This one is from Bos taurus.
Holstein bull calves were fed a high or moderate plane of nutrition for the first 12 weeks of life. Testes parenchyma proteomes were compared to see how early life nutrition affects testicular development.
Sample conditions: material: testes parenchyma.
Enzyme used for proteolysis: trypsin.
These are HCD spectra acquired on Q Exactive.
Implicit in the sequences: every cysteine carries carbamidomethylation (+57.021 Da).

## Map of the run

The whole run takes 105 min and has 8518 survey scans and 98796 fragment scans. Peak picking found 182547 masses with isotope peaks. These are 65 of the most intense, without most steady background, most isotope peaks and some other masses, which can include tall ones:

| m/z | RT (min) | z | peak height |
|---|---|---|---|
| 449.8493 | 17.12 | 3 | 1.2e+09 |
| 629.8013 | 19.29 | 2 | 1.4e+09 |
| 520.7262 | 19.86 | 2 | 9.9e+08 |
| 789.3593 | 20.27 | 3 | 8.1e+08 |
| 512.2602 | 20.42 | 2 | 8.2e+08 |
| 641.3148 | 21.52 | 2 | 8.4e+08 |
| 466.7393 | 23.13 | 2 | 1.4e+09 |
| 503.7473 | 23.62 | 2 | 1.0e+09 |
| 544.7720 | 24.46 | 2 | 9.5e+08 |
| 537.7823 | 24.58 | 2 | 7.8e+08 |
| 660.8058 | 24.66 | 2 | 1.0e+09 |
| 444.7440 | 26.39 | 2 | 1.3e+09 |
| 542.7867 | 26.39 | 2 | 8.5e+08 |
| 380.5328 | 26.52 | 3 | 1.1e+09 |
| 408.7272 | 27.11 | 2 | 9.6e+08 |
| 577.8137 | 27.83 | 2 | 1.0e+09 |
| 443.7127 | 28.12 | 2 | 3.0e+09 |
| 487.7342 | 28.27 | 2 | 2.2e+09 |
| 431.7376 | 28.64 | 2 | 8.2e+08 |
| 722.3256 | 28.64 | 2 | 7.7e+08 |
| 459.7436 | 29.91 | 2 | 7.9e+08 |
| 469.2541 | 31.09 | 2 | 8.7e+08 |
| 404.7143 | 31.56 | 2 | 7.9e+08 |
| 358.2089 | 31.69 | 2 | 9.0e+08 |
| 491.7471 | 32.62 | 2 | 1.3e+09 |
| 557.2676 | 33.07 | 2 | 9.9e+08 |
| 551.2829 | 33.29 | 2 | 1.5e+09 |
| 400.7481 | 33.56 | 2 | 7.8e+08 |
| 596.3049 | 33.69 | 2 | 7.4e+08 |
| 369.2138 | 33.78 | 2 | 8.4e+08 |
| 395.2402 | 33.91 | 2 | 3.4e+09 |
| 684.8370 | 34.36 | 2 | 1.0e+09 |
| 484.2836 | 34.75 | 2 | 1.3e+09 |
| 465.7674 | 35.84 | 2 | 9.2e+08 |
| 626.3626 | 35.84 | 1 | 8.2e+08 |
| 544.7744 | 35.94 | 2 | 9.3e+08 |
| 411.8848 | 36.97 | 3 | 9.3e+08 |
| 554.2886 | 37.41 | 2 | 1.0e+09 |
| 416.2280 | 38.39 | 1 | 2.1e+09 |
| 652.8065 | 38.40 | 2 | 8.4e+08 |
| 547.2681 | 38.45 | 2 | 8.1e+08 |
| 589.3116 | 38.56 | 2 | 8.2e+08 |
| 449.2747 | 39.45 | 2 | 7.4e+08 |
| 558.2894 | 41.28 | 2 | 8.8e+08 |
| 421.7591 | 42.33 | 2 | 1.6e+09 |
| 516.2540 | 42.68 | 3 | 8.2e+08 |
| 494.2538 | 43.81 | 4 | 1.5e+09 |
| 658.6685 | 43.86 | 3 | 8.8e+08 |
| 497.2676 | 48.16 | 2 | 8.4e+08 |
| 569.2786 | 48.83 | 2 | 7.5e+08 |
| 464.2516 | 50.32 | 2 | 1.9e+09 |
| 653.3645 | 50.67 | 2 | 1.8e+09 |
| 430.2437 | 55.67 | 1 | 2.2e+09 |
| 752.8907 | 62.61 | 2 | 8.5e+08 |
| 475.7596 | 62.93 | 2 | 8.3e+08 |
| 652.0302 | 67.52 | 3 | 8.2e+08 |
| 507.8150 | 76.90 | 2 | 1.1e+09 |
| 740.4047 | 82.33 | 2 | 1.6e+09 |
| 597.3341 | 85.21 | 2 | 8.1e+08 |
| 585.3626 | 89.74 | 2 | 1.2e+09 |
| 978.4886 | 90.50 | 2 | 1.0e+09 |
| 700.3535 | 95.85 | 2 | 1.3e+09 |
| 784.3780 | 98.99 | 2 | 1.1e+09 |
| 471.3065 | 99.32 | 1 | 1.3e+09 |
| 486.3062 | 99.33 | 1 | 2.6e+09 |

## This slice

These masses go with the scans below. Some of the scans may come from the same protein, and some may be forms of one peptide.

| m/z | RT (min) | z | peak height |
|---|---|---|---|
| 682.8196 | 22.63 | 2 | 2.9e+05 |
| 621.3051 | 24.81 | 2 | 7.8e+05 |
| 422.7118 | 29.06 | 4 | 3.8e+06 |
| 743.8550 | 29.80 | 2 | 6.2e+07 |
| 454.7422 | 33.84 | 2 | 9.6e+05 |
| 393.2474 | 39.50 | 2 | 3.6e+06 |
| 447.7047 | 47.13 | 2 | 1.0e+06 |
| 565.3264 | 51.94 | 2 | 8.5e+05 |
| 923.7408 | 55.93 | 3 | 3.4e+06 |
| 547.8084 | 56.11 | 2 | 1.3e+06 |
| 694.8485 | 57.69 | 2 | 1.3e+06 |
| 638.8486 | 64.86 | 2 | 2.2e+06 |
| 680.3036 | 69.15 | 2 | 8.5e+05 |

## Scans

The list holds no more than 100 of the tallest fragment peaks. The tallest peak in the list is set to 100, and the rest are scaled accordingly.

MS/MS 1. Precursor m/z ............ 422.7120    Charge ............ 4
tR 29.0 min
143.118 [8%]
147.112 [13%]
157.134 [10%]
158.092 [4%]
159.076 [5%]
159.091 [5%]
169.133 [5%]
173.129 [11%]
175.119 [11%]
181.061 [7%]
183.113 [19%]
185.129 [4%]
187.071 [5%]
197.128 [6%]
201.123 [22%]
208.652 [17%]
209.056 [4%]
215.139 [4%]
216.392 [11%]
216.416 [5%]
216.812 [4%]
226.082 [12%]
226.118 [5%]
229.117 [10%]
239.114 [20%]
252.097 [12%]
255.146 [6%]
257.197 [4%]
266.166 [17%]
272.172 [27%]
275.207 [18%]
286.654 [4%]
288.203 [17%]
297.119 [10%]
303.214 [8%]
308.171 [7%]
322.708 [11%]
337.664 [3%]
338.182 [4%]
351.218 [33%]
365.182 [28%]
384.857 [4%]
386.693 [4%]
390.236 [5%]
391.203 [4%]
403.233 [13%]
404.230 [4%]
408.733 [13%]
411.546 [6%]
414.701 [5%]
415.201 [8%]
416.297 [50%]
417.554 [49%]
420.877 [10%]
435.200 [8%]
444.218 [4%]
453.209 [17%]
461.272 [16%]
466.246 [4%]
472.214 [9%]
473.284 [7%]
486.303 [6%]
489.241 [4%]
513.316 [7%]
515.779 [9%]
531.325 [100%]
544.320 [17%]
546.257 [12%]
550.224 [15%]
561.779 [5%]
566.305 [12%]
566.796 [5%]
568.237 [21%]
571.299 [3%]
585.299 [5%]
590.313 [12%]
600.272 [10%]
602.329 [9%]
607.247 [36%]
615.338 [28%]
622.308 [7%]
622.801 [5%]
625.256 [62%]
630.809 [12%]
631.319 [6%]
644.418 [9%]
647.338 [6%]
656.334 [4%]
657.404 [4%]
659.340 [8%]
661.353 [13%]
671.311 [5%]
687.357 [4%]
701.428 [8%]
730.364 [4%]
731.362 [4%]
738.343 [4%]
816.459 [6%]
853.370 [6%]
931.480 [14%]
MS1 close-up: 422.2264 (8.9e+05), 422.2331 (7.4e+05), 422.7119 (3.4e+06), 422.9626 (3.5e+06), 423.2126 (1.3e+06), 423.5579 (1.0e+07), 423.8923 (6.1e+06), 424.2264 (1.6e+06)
Rank 1: ENAIDRAEQAEADKK
Assignment confidence: toss-up
Other contenders: ENALDRAEQAEADKK, toss-up
Leucine and isoleucine cannot be told apart here.
Matched peaks, assuming the first: {"147.112": "y1", "226.082": "b2-18", "257.197": "y2-18", "275.207": "y2", "286.654": "y5-18^2", "297.119": "b3-18", "386.693": "y7-17^2", "390.236": "y3", "420.877": "y11^3", "461.272": "y4", "590.313": "y5", "622.308": "y11-17^2", "630.809": "y11^2", "661.353": "y6", "687.357": "y12^2"}

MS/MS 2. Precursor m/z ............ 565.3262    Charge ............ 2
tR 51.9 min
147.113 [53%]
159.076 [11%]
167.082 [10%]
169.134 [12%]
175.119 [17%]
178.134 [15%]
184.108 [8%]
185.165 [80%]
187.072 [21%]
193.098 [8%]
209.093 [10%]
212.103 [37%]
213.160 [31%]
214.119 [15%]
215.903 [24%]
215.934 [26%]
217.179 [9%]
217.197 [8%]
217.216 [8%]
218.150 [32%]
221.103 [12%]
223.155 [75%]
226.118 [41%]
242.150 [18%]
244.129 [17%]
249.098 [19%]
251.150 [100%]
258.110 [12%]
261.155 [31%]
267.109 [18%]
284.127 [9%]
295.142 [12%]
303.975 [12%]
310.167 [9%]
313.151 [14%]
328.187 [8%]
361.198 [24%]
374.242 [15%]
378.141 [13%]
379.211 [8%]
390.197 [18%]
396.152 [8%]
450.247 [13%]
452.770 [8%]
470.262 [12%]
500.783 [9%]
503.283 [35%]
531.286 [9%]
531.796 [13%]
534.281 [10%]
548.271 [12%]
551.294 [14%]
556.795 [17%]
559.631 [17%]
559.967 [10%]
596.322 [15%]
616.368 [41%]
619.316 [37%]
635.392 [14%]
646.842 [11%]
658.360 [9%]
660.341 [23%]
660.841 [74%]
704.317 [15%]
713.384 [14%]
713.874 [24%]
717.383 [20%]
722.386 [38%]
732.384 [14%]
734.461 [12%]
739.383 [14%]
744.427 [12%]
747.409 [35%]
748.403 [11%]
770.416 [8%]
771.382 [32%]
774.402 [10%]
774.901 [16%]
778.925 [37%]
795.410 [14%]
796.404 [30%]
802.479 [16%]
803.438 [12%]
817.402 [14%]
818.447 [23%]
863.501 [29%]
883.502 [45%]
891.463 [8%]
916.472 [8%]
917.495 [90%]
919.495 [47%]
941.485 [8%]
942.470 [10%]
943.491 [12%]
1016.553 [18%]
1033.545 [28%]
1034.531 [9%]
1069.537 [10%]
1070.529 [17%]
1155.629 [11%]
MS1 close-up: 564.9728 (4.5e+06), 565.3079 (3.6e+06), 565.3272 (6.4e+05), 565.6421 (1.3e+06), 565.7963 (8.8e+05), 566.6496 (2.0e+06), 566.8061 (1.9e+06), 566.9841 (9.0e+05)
Rank 1: IVDSVIEQVK
Assignment confidence: near certain
Matched peaks: {"147.113": "y1", "185.165": "a2", "213.160": "b2", "328.187": "b3", "374.242": "y3", "450.247": "y8-18^2", "503.283": "y4", "616.368": "y5", "917.495": "y8"}

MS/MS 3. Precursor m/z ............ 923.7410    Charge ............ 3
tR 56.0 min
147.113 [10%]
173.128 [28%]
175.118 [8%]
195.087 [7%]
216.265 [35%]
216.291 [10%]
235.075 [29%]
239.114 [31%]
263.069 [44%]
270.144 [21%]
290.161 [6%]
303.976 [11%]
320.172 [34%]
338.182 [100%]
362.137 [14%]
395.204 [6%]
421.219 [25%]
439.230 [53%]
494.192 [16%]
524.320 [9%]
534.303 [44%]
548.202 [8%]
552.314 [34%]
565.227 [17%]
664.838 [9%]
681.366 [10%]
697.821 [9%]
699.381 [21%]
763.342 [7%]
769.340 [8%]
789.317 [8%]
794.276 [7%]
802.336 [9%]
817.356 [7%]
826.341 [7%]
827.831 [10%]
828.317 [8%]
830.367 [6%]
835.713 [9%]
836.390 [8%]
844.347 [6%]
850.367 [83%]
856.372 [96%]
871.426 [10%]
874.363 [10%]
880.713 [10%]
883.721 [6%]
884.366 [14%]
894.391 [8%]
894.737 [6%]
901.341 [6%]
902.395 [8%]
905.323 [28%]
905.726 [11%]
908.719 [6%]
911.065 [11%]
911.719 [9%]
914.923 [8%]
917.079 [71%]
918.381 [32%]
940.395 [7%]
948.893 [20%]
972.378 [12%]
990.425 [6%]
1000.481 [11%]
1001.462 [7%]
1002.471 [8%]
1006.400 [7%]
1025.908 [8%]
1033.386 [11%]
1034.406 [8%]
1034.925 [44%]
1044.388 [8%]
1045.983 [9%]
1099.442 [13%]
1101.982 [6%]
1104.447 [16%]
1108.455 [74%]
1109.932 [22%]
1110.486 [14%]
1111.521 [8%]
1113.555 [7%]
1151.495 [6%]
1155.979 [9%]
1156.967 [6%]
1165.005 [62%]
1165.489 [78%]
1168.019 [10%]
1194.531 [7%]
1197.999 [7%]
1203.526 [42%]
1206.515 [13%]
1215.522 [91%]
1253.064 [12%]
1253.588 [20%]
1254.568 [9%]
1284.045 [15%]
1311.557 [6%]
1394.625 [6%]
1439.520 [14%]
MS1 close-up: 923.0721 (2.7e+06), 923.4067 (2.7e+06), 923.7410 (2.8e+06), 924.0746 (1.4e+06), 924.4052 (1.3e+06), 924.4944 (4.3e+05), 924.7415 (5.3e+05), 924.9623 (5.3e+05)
Rank 1: no reliable match

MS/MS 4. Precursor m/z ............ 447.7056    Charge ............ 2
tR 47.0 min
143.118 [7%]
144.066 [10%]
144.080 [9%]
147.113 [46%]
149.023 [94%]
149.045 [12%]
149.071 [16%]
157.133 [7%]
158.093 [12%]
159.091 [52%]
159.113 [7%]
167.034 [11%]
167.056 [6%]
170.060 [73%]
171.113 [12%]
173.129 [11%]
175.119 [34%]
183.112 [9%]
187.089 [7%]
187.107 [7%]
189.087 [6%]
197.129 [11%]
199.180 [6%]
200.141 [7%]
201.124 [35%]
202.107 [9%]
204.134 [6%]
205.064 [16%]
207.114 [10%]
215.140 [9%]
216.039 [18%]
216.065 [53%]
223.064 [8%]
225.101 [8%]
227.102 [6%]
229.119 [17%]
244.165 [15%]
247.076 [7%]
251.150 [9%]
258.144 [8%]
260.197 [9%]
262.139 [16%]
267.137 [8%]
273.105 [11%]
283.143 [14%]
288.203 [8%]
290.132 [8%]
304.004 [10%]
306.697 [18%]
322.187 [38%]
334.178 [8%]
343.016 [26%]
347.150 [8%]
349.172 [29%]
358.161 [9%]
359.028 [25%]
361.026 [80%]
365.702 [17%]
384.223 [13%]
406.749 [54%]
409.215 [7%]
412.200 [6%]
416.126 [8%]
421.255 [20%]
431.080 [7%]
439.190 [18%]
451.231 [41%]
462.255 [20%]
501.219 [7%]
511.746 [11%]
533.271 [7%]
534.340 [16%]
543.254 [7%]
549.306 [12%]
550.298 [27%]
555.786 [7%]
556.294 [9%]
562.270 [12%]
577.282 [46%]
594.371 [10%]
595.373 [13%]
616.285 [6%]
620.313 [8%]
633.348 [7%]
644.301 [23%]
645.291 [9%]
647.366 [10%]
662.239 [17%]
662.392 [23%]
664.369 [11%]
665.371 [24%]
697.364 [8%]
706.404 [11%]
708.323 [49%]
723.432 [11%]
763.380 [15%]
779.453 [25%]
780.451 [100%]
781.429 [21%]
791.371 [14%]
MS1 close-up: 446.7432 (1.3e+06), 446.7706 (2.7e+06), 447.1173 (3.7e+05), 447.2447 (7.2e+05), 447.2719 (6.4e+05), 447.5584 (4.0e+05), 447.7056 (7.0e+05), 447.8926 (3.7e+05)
Rank 1: WMDISDK
Assignment confidence: near certain
Matched peaks: {"147.113": "y1", "159.091": "immonium W", "262.139": "y2", "290.132": "a2", "349.172": "y3", "439.190": "p-17^2", "462.255": "y4", "577.282": "y5", "708.323": "y6"}
Probably mixed in: TEREQFVEFR, charge 3, m/z 447.56; its peaks: y1 175.119, y2 322.187, y3 451.231, y4 550.298, b5 644.301, y5 697.364, b6 791.371

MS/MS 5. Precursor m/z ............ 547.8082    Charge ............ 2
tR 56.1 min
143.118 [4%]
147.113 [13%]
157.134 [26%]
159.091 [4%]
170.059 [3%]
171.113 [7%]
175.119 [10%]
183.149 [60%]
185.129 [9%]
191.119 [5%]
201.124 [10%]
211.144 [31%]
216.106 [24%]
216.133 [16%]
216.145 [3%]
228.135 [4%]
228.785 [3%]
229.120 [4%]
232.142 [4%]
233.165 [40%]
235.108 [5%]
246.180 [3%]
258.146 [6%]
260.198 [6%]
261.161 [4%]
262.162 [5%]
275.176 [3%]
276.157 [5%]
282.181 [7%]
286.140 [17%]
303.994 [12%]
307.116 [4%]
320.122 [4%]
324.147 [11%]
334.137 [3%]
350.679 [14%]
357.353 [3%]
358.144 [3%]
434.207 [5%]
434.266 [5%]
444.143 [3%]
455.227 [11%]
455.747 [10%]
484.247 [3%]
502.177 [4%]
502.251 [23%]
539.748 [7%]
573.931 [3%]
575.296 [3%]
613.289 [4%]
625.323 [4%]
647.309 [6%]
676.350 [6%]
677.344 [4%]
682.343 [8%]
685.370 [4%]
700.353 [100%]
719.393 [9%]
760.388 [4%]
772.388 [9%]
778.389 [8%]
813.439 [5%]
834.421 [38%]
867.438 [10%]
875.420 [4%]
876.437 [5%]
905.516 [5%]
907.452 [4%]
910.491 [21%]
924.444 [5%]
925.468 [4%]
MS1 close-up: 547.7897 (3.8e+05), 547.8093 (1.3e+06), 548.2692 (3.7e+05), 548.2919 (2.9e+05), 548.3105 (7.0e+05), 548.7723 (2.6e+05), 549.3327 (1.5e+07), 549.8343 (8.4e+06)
Rank 1: ALPLPTPEEK
Assignment confidence: near certain
Matched peaks: {"147.113": "y1", "157.134": "a2", "185.129": "b2", "258.146": "y2-18", "276.157": "y2", "282.181": "b3", "350.679": "y6^2", "455.747": "y8^2", "502.251": "y4", "682.343": "y6-18", "700.353": "y6", "813.439": "y7", "910.491": "y8"}

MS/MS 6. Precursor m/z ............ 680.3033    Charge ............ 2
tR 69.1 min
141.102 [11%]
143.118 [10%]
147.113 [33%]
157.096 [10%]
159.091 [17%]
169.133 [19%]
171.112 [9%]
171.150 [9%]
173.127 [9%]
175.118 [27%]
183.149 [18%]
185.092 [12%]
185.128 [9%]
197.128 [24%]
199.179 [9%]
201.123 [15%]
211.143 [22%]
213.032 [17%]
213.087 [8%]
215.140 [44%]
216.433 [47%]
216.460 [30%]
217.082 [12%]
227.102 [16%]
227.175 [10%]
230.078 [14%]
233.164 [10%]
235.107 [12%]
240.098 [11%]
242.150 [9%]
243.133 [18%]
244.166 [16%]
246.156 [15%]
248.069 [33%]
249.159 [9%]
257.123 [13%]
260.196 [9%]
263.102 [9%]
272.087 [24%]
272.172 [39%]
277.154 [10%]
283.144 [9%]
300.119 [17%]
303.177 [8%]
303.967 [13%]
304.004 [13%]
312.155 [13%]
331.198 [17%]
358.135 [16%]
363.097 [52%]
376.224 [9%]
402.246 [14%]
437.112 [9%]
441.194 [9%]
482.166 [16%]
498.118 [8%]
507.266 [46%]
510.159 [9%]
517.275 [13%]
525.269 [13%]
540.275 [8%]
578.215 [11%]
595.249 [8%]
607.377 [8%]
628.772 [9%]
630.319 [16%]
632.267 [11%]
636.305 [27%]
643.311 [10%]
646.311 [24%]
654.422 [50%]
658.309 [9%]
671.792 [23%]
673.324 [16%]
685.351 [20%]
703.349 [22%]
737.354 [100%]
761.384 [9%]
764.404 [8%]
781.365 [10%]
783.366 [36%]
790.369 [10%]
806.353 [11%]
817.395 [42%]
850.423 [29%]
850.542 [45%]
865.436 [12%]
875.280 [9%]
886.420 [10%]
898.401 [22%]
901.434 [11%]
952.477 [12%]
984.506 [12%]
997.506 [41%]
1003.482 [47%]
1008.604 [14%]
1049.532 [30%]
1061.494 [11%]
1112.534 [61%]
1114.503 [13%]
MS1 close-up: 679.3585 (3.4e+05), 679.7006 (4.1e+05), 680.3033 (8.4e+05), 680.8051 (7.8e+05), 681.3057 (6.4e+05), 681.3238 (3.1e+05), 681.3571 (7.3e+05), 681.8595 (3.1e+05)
Rank 1: SCDFLTEGFQR
Assignment confidence: near certain
Matched peaks: {"175.118": "y1", "248.069": "b2", "303.177": "y2", "363.097": "b3", "482.166": "a4", "507.266": "y4", "510.159": "b4", "636.305": "y5", "671.792": "p-17^2", "737.354": "y6", "997.506": "y8", "1112.534": "y9"}
Probably mixed in: NDQWNWDNIR, charge 2, m/z 680.81; its peaks: b2 230.078, b3 358.135, y3 402.246, y4 517.275, y5 703.349, y6 817.395

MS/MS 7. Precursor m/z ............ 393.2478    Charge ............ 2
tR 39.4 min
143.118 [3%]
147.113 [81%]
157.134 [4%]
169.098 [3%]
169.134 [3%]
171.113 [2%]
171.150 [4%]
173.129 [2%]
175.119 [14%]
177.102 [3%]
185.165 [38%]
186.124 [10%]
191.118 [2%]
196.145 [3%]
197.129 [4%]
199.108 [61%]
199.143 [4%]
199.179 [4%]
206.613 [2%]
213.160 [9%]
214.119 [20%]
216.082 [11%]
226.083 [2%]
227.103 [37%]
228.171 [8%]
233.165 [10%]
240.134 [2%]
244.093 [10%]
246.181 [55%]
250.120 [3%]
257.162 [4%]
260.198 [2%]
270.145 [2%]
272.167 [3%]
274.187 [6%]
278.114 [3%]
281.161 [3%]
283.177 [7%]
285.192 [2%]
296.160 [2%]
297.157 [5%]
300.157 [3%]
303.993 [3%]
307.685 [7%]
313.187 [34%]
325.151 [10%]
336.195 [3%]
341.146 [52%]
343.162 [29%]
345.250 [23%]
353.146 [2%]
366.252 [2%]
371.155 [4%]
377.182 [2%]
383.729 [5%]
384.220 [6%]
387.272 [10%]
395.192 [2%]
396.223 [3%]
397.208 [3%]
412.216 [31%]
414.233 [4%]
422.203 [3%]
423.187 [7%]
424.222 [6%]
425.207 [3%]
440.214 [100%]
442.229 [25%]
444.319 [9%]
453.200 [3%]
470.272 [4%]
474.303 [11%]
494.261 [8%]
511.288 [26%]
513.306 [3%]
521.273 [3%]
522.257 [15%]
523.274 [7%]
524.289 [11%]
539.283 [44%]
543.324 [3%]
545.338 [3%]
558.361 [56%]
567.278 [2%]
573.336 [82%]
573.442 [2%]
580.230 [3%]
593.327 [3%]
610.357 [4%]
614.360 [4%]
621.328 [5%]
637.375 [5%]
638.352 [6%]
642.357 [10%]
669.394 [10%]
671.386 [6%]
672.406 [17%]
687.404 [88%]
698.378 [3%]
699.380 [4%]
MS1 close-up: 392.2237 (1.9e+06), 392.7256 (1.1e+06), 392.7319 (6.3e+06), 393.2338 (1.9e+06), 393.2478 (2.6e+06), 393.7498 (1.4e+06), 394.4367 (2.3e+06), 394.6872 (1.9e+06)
Rank 1: LVGEIVR
Assignment confidence: very likely
Matched peaks: {"175.119": "y1", "185.165": "a2", "213.160": "b2", "257.162": "y2-17", "274.187": "y2", "387.272": "y3", "573.336": "y5", "672.406": "y6"}

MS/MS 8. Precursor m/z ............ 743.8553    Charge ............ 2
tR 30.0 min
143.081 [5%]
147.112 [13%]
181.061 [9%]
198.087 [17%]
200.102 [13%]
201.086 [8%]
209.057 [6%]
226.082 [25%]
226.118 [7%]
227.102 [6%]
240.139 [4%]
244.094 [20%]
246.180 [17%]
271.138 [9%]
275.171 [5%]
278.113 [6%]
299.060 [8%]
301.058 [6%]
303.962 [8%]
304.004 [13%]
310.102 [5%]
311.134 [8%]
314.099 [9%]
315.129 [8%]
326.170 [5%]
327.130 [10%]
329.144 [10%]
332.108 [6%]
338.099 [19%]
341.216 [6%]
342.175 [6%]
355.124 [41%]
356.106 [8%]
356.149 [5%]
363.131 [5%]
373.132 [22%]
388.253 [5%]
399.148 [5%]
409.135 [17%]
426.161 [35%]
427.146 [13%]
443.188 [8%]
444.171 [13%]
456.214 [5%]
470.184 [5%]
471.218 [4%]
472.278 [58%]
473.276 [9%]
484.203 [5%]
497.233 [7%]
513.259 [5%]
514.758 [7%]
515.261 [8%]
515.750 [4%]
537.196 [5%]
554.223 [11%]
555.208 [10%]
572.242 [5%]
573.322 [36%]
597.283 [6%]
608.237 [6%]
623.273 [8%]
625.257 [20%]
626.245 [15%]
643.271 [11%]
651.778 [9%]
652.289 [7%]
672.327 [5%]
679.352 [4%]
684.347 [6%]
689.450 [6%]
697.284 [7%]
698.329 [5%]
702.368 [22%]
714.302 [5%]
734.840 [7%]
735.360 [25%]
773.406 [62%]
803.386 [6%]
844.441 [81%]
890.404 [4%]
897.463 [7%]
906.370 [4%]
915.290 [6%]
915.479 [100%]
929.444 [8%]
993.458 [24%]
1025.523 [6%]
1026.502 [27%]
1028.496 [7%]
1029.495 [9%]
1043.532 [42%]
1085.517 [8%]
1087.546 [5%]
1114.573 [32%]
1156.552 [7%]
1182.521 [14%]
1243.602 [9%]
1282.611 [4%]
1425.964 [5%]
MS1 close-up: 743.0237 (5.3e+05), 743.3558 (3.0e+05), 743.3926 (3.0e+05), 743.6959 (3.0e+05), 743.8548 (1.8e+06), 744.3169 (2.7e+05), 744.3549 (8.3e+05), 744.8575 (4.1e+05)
Rank 1: ENEAQAAAETPEVK
Assignment confidence: near certain
Matched peaks: {"143.081": "internal AA", "147.112": "y1", "200.102": "internal AQ", "201.086": "internal EA", "226.082": "b2-18", "227.102": "internal PE", "244.094": "b2", "246.180": "y2", "271.138": "internal AQA", "311.134": "internal EAQ-18", "315.129": "internal NEA", "326.170": "internal PEV", "329.144": "internal EAQ", "342.175": "internal AQAA", "355.124": "b3-18", "356.106": "b3-17", "373.132": "b3", "426.161": "b4-18", "427.146": "b4-17", "443.188": "internal NEAQ", "444.171": "b4", "472.278": "y4", "513.259": "y10-18^2", "554.223": "b5-18", "555.208": "b5-17", "572.242": "b5", "573.322": "y5", "625.257": "b6-18", "626.245": "b6-17", "643.271": "b6", "684.347": "y6-18", "697.284": "b7-17", "702.368": "y6", "714.302": "b7", "734.840": "p-18^2", "773.406": "y7", "844.441": "y8", "897.463": "y9-18", "915.479": "y9", "1025.523": "y10-18", "1026.502": "y10-17", "1043.532": "y10", "1114.573": "y11", "1243.602": "y12"}

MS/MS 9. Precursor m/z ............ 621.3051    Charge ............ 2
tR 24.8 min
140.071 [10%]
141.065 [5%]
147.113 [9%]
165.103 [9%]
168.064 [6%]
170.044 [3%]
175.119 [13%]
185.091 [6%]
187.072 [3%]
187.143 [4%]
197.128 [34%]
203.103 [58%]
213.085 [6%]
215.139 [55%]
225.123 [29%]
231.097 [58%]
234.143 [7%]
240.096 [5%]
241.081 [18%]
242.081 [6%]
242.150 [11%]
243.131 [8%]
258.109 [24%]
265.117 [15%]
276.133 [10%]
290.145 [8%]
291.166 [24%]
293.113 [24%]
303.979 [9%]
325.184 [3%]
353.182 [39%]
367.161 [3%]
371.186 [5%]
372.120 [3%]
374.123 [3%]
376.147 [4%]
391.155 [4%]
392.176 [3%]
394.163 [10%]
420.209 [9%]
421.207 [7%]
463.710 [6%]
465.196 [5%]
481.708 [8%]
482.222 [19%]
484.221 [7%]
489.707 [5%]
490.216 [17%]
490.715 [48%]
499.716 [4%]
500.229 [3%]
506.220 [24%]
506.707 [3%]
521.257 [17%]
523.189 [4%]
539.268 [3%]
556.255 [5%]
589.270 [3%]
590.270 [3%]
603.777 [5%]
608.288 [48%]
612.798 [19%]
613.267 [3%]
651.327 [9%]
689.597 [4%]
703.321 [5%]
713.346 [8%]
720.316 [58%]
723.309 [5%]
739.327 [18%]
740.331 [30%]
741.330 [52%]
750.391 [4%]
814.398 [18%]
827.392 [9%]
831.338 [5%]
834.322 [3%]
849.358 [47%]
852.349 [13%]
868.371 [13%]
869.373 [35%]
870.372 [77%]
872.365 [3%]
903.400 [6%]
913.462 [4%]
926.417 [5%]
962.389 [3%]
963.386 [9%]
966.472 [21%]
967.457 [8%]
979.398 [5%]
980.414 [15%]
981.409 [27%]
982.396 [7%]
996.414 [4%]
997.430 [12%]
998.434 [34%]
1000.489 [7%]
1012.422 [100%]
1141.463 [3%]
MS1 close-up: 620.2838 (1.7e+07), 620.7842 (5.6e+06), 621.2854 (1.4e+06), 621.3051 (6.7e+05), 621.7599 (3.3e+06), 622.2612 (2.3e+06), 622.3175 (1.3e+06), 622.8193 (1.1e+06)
Rank 1: FQDTVTQTSSK
Assignment confidence: very likely
Matched peaks: {"147.113": "y1", "234.143": "y2", "276.133": "b2", "391.155": "b3", "612.798": "p-17^2", "651.327": "y6", "750.391": "y7", "903.400": "b8-18", "966.472": "y9"}
Probably mixed in: ELQEMSTEGSK, charge 2, m/z 619.78; its peaks: b2 243.131, y3 291.166, y4 420.209, b4 500.229, y5 521.257, y6 608.288, y7 739.327, y8 868.371

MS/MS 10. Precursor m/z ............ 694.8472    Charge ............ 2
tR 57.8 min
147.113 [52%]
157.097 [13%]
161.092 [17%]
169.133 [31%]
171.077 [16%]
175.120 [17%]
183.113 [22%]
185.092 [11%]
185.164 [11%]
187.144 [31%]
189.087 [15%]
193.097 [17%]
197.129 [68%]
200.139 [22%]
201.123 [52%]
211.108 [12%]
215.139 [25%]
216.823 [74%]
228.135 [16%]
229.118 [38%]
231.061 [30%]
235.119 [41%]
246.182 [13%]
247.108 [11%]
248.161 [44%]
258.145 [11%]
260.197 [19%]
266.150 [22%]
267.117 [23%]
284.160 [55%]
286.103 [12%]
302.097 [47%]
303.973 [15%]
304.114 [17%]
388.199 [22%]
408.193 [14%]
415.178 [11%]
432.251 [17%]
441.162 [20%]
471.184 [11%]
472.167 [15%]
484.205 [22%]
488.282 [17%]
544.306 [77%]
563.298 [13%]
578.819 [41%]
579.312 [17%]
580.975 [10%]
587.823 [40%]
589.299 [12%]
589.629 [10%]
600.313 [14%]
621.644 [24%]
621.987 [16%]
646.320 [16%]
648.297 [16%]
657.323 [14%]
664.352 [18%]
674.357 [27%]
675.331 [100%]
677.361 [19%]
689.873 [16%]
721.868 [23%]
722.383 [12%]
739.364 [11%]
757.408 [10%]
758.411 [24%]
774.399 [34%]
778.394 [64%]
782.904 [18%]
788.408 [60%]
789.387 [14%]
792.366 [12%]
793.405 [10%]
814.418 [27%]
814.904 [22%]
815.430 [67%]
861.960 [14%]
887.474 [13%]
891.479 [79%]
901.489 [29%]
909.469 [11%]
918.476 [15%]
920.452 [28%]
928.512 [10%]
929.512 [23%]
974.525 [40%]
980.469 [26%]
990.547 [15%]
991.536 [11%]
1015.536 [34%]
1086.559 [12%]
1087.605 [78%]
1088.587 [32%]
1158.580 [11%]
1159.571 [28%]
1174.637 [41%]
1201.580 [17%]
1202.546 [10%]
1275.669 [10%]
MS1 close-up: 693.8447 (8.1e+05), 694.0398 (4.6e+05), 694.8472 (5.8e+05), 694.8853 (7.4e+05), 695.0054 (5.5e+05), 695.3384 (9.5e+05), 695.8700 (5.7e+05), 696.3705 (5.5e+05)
Rank 1: DDALSLVPSQSEK
Assignment confidence: near certain
Matched peaks: {"147.113": "y1", "231.061": "b2", "258.145": "y2-18", "266.150": "internal VPS-18", "284.160": "internal VPS", "302.097": "b3", "415.178": "b4", "484.205": "b5-18", "544.306": "y10^2", "657.323": "y6-18", "675.331": "y6", "774.399": "y7", "793.405": "b8-18", "887.474": "y8", "974.525": "y9", "1087.605": "y10"}
Probably mixed in: LTSPVINTSLDTK, charge 2, m/z 694.89; its peaks: b2 215.139, y2 248.161, y6 664.352, y7 778.394, y8 891.479, y9 990.547, y11 1174.637

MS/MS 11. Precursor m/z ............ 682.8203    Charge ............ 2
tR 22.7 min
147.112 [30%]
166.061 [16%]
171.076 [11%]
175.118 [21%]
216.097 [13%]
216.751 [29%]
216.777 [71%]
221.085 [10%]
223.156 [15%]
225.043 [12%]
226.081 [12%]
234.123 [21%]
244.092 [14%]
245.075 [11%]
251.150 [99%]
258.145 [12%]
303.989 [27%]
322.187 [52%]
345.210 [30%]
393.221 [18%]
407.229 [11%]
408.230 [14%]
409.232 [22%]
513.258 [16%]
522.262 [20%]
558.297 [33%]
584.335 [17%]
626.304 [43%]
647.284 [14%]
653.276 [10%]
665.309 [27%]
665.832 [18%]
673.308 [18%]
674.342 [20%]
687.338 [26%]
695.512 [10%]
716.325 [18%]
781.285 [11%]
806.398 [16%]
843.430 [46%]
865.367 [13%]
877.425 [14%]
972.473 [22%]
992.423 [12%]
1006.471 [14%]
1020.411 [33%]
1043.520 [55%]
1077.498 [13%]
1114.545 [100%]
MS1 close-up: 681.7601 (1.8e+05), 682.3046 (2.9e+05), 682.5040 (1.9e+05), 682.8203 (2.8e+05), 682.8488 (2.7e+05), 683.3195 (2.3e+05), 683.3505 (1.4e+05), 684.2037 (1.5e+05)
Rank 1: ASEAEAAEPAAPTK and a sodium ion in place of a proton (+21.982 Da), position not fixed by the fragments
Assignment confidence: toss-up
Matched peaks: {"147.112": "y1", "345.210": "y3", "584.335": "y6", "647.284": "y13^2", "781.285": "b8", "806.398": "y8", "877.425": "y9", "992.423": "a11", "1006.471": "y10", "1020.411": "b11", "1077.498": "y11"}

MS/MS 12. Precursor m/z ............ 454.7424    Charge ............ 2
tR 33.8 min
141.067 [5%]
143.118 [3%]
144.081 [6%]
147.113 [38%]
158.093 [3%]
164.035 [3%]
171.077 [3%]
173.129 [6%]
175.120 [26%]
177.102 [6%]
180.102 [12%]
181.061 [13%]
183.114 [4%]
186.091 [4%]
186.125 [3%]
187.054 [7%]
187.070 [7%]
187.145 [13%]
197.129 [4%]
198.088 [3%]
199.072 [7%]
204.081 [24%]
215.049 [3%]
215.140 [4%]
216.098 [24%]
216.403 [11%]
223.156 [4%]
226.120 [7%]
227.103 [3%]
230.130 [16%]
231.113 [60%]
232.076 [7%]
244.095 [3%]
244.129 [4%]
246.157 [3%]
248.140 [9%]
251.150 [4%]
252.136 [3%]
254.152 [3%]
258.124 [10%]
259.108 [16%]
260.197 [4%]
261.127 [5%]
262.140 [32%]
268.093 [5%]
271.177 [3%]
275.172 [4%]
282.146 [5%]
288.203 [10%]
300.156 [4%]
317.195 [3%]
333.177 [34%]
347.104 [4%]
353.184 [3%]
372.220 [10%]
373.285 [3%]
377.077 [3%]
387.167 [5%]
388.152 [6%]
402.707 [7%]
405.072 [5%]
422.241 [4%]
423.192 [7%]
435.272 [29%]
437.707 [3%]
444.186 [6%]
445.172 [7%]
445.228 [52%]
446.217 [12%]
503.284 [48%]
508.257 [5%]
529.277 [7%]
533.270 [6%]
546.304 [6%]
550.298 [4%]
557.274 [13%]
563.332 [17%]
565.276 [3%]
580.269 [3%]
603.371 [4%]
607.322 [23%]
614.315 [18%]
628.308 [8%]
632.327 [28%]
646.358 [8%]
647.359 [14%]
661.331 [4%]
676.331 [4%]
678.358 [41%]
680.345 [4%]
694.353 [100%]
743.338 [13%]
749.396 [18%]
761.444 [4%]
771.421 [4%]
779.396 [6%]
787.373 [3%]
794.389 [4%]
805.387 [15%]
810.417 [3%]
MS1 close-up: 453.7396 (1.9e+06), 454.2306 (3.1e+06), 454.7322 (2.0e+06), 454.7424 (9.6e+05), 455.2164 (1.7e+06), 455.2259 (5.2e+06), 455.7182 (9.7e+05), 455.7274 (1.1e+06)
Rank 1: M[Oxidation]SATEILK
Assignment confidence: likely
Matched peaks: {"147.113": "y1", "171.077": "b2-64", "260.197": "y2", "372.220": "y7-18^2", "373.285": "y3", "603.371": "y5", "761.444": "y7"}
Probably mixed in: CADQFIR, charge 2, m/z 455.21; its peaks: y1 175.120, b2 232.076, y2 288.203, b3 347.104, y3 435.272, y4 563.332, y5 678.358, y6 749.396

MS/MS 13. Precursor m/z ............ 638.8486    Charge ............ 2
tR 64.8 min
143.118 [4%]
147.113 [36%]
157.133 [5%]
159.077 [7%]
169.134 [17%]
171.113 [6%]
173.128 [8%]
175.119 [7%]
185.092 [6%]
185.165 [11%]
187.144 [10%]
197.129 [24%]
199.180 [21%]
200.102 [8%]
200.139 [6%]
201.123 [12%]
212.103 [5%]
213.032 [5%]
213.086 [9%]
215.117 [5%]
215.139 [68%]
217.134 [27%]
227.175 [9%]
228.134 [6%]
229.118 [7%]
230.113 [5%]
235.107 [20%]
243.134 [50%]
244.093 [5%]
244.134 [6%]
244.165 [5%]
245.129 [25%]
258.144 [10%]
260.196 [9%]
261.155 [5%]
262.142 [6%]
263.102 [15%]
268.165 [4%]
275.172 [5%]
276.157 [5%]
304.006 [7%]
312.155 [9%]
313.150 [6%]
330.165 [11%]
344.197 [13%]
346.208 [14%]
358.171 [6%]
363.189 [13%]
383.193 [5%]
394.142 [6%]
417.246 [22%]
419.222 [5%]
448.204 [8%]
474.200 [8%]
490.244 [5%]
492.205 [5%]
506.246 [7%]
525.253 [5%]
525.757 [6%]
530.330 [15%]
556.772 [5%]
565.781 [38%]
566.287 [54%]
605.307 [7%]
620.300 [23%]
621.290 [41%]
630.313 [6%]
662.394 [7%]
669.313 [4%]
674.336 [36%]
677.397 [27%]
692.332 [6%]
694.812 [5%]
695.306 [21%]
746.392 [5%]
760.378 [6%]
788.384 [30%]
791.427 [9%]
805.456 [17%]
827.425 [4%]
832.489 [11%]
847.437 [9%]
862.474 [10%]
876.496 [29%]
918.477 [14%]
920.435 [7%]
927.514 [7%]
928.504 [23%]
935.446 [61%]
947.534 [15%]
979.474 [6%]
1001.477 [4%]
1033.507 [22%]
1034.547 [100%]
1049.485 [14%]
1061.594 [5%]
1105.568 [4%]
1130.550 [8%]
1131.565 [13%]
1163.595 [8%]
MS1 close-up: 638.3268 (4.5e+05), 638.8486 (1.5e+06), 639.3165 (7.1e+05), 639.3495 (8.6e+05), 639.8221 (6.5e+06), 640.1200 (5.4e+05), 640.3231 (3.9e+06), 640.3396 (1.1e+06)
Rank 1: LESAAQFLAAQK
Assignment confidence: near certain
Matched peaks: {"147.113": "y1", "212.103": "internal SAA-18", "215.139": "a2", "230.113": "internal SAA", "243.134": "b2", "258.144": "y2-17", "275.172": "y2", "312.155": "b3-18", "330.165": "b3", "346.208": "y3", "358.171": "internal SAAQ", "383.193": "b4-18", "417.246": "y4", "530.330": "y5", "677.397": "y6", "805.456": "y7", "876.496": "y8", "947.534": "y9", "1163.595": "y11"}
Probably mixed in: FPVFNPATEEK, charge 2, m/z 639.82; its peaks: b2 245.129, y2 276.157, b3 344.197, y4 506.246, b5 605.307, y6 674.336, y8 935.446, y10 1131.565

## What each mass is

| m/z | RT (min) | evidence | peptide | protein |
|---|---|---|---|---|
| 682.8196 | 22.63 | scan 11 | ASEAEAAEPAAPTK, carrying a sodium ion in place of a proton (+21.982 Da) at an undetermined site (only a guess) | BASP1, if the peptide is right |
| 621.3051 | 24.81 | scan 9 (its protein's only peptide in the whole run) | FQDTVTQTSSK | CWF19L2 (rests on one peptide) |
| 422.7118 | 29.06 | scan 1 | ENAIDRAEQAEADKK (I or L uncertain) | TPM1 (or a close relative) |
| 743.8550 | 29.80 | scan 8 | ENEAQAAAETPEVK | BASP1 |
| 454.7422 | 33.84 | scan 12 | M[Oxidation]SATEILK (uncertain) | NHS, if the peptide is right |
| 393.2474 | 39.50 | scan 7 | LVGEIVR | NME3 |
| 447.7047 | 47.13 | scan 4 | WMDISDK | NUDT9 |
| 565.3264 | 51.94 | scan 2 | IVDSVIEQVK | AKAP13 |
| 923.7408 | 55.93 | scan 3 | unknown | - |
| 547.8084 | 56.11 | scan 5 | ALPLPTPEEK | NHS |
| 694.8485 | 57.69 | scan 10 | DDALSLVPSQSEK | AKAP13 |
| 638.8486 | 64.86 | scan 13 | LESAAQFLAAQK | PPOX |
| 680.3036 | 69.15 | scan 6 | SCDFLTEGFQR | NHS |

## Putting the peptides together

- Scans 2 and 10: 2 peptides of A-kinase anchoring protein 13 (AKAP13, A0A3Q1MRE3). These scans cover residues 861-873 and 1277-1286 of its 2844 residues.
- Scans 5 and 6: 2 peptides of NHS actin remodeling regulator (NHS, A0ABI0NLQ9). These scans cover residues 336-345 and 1255-1265 of its 1641 residues. Scan 12 may belong here too.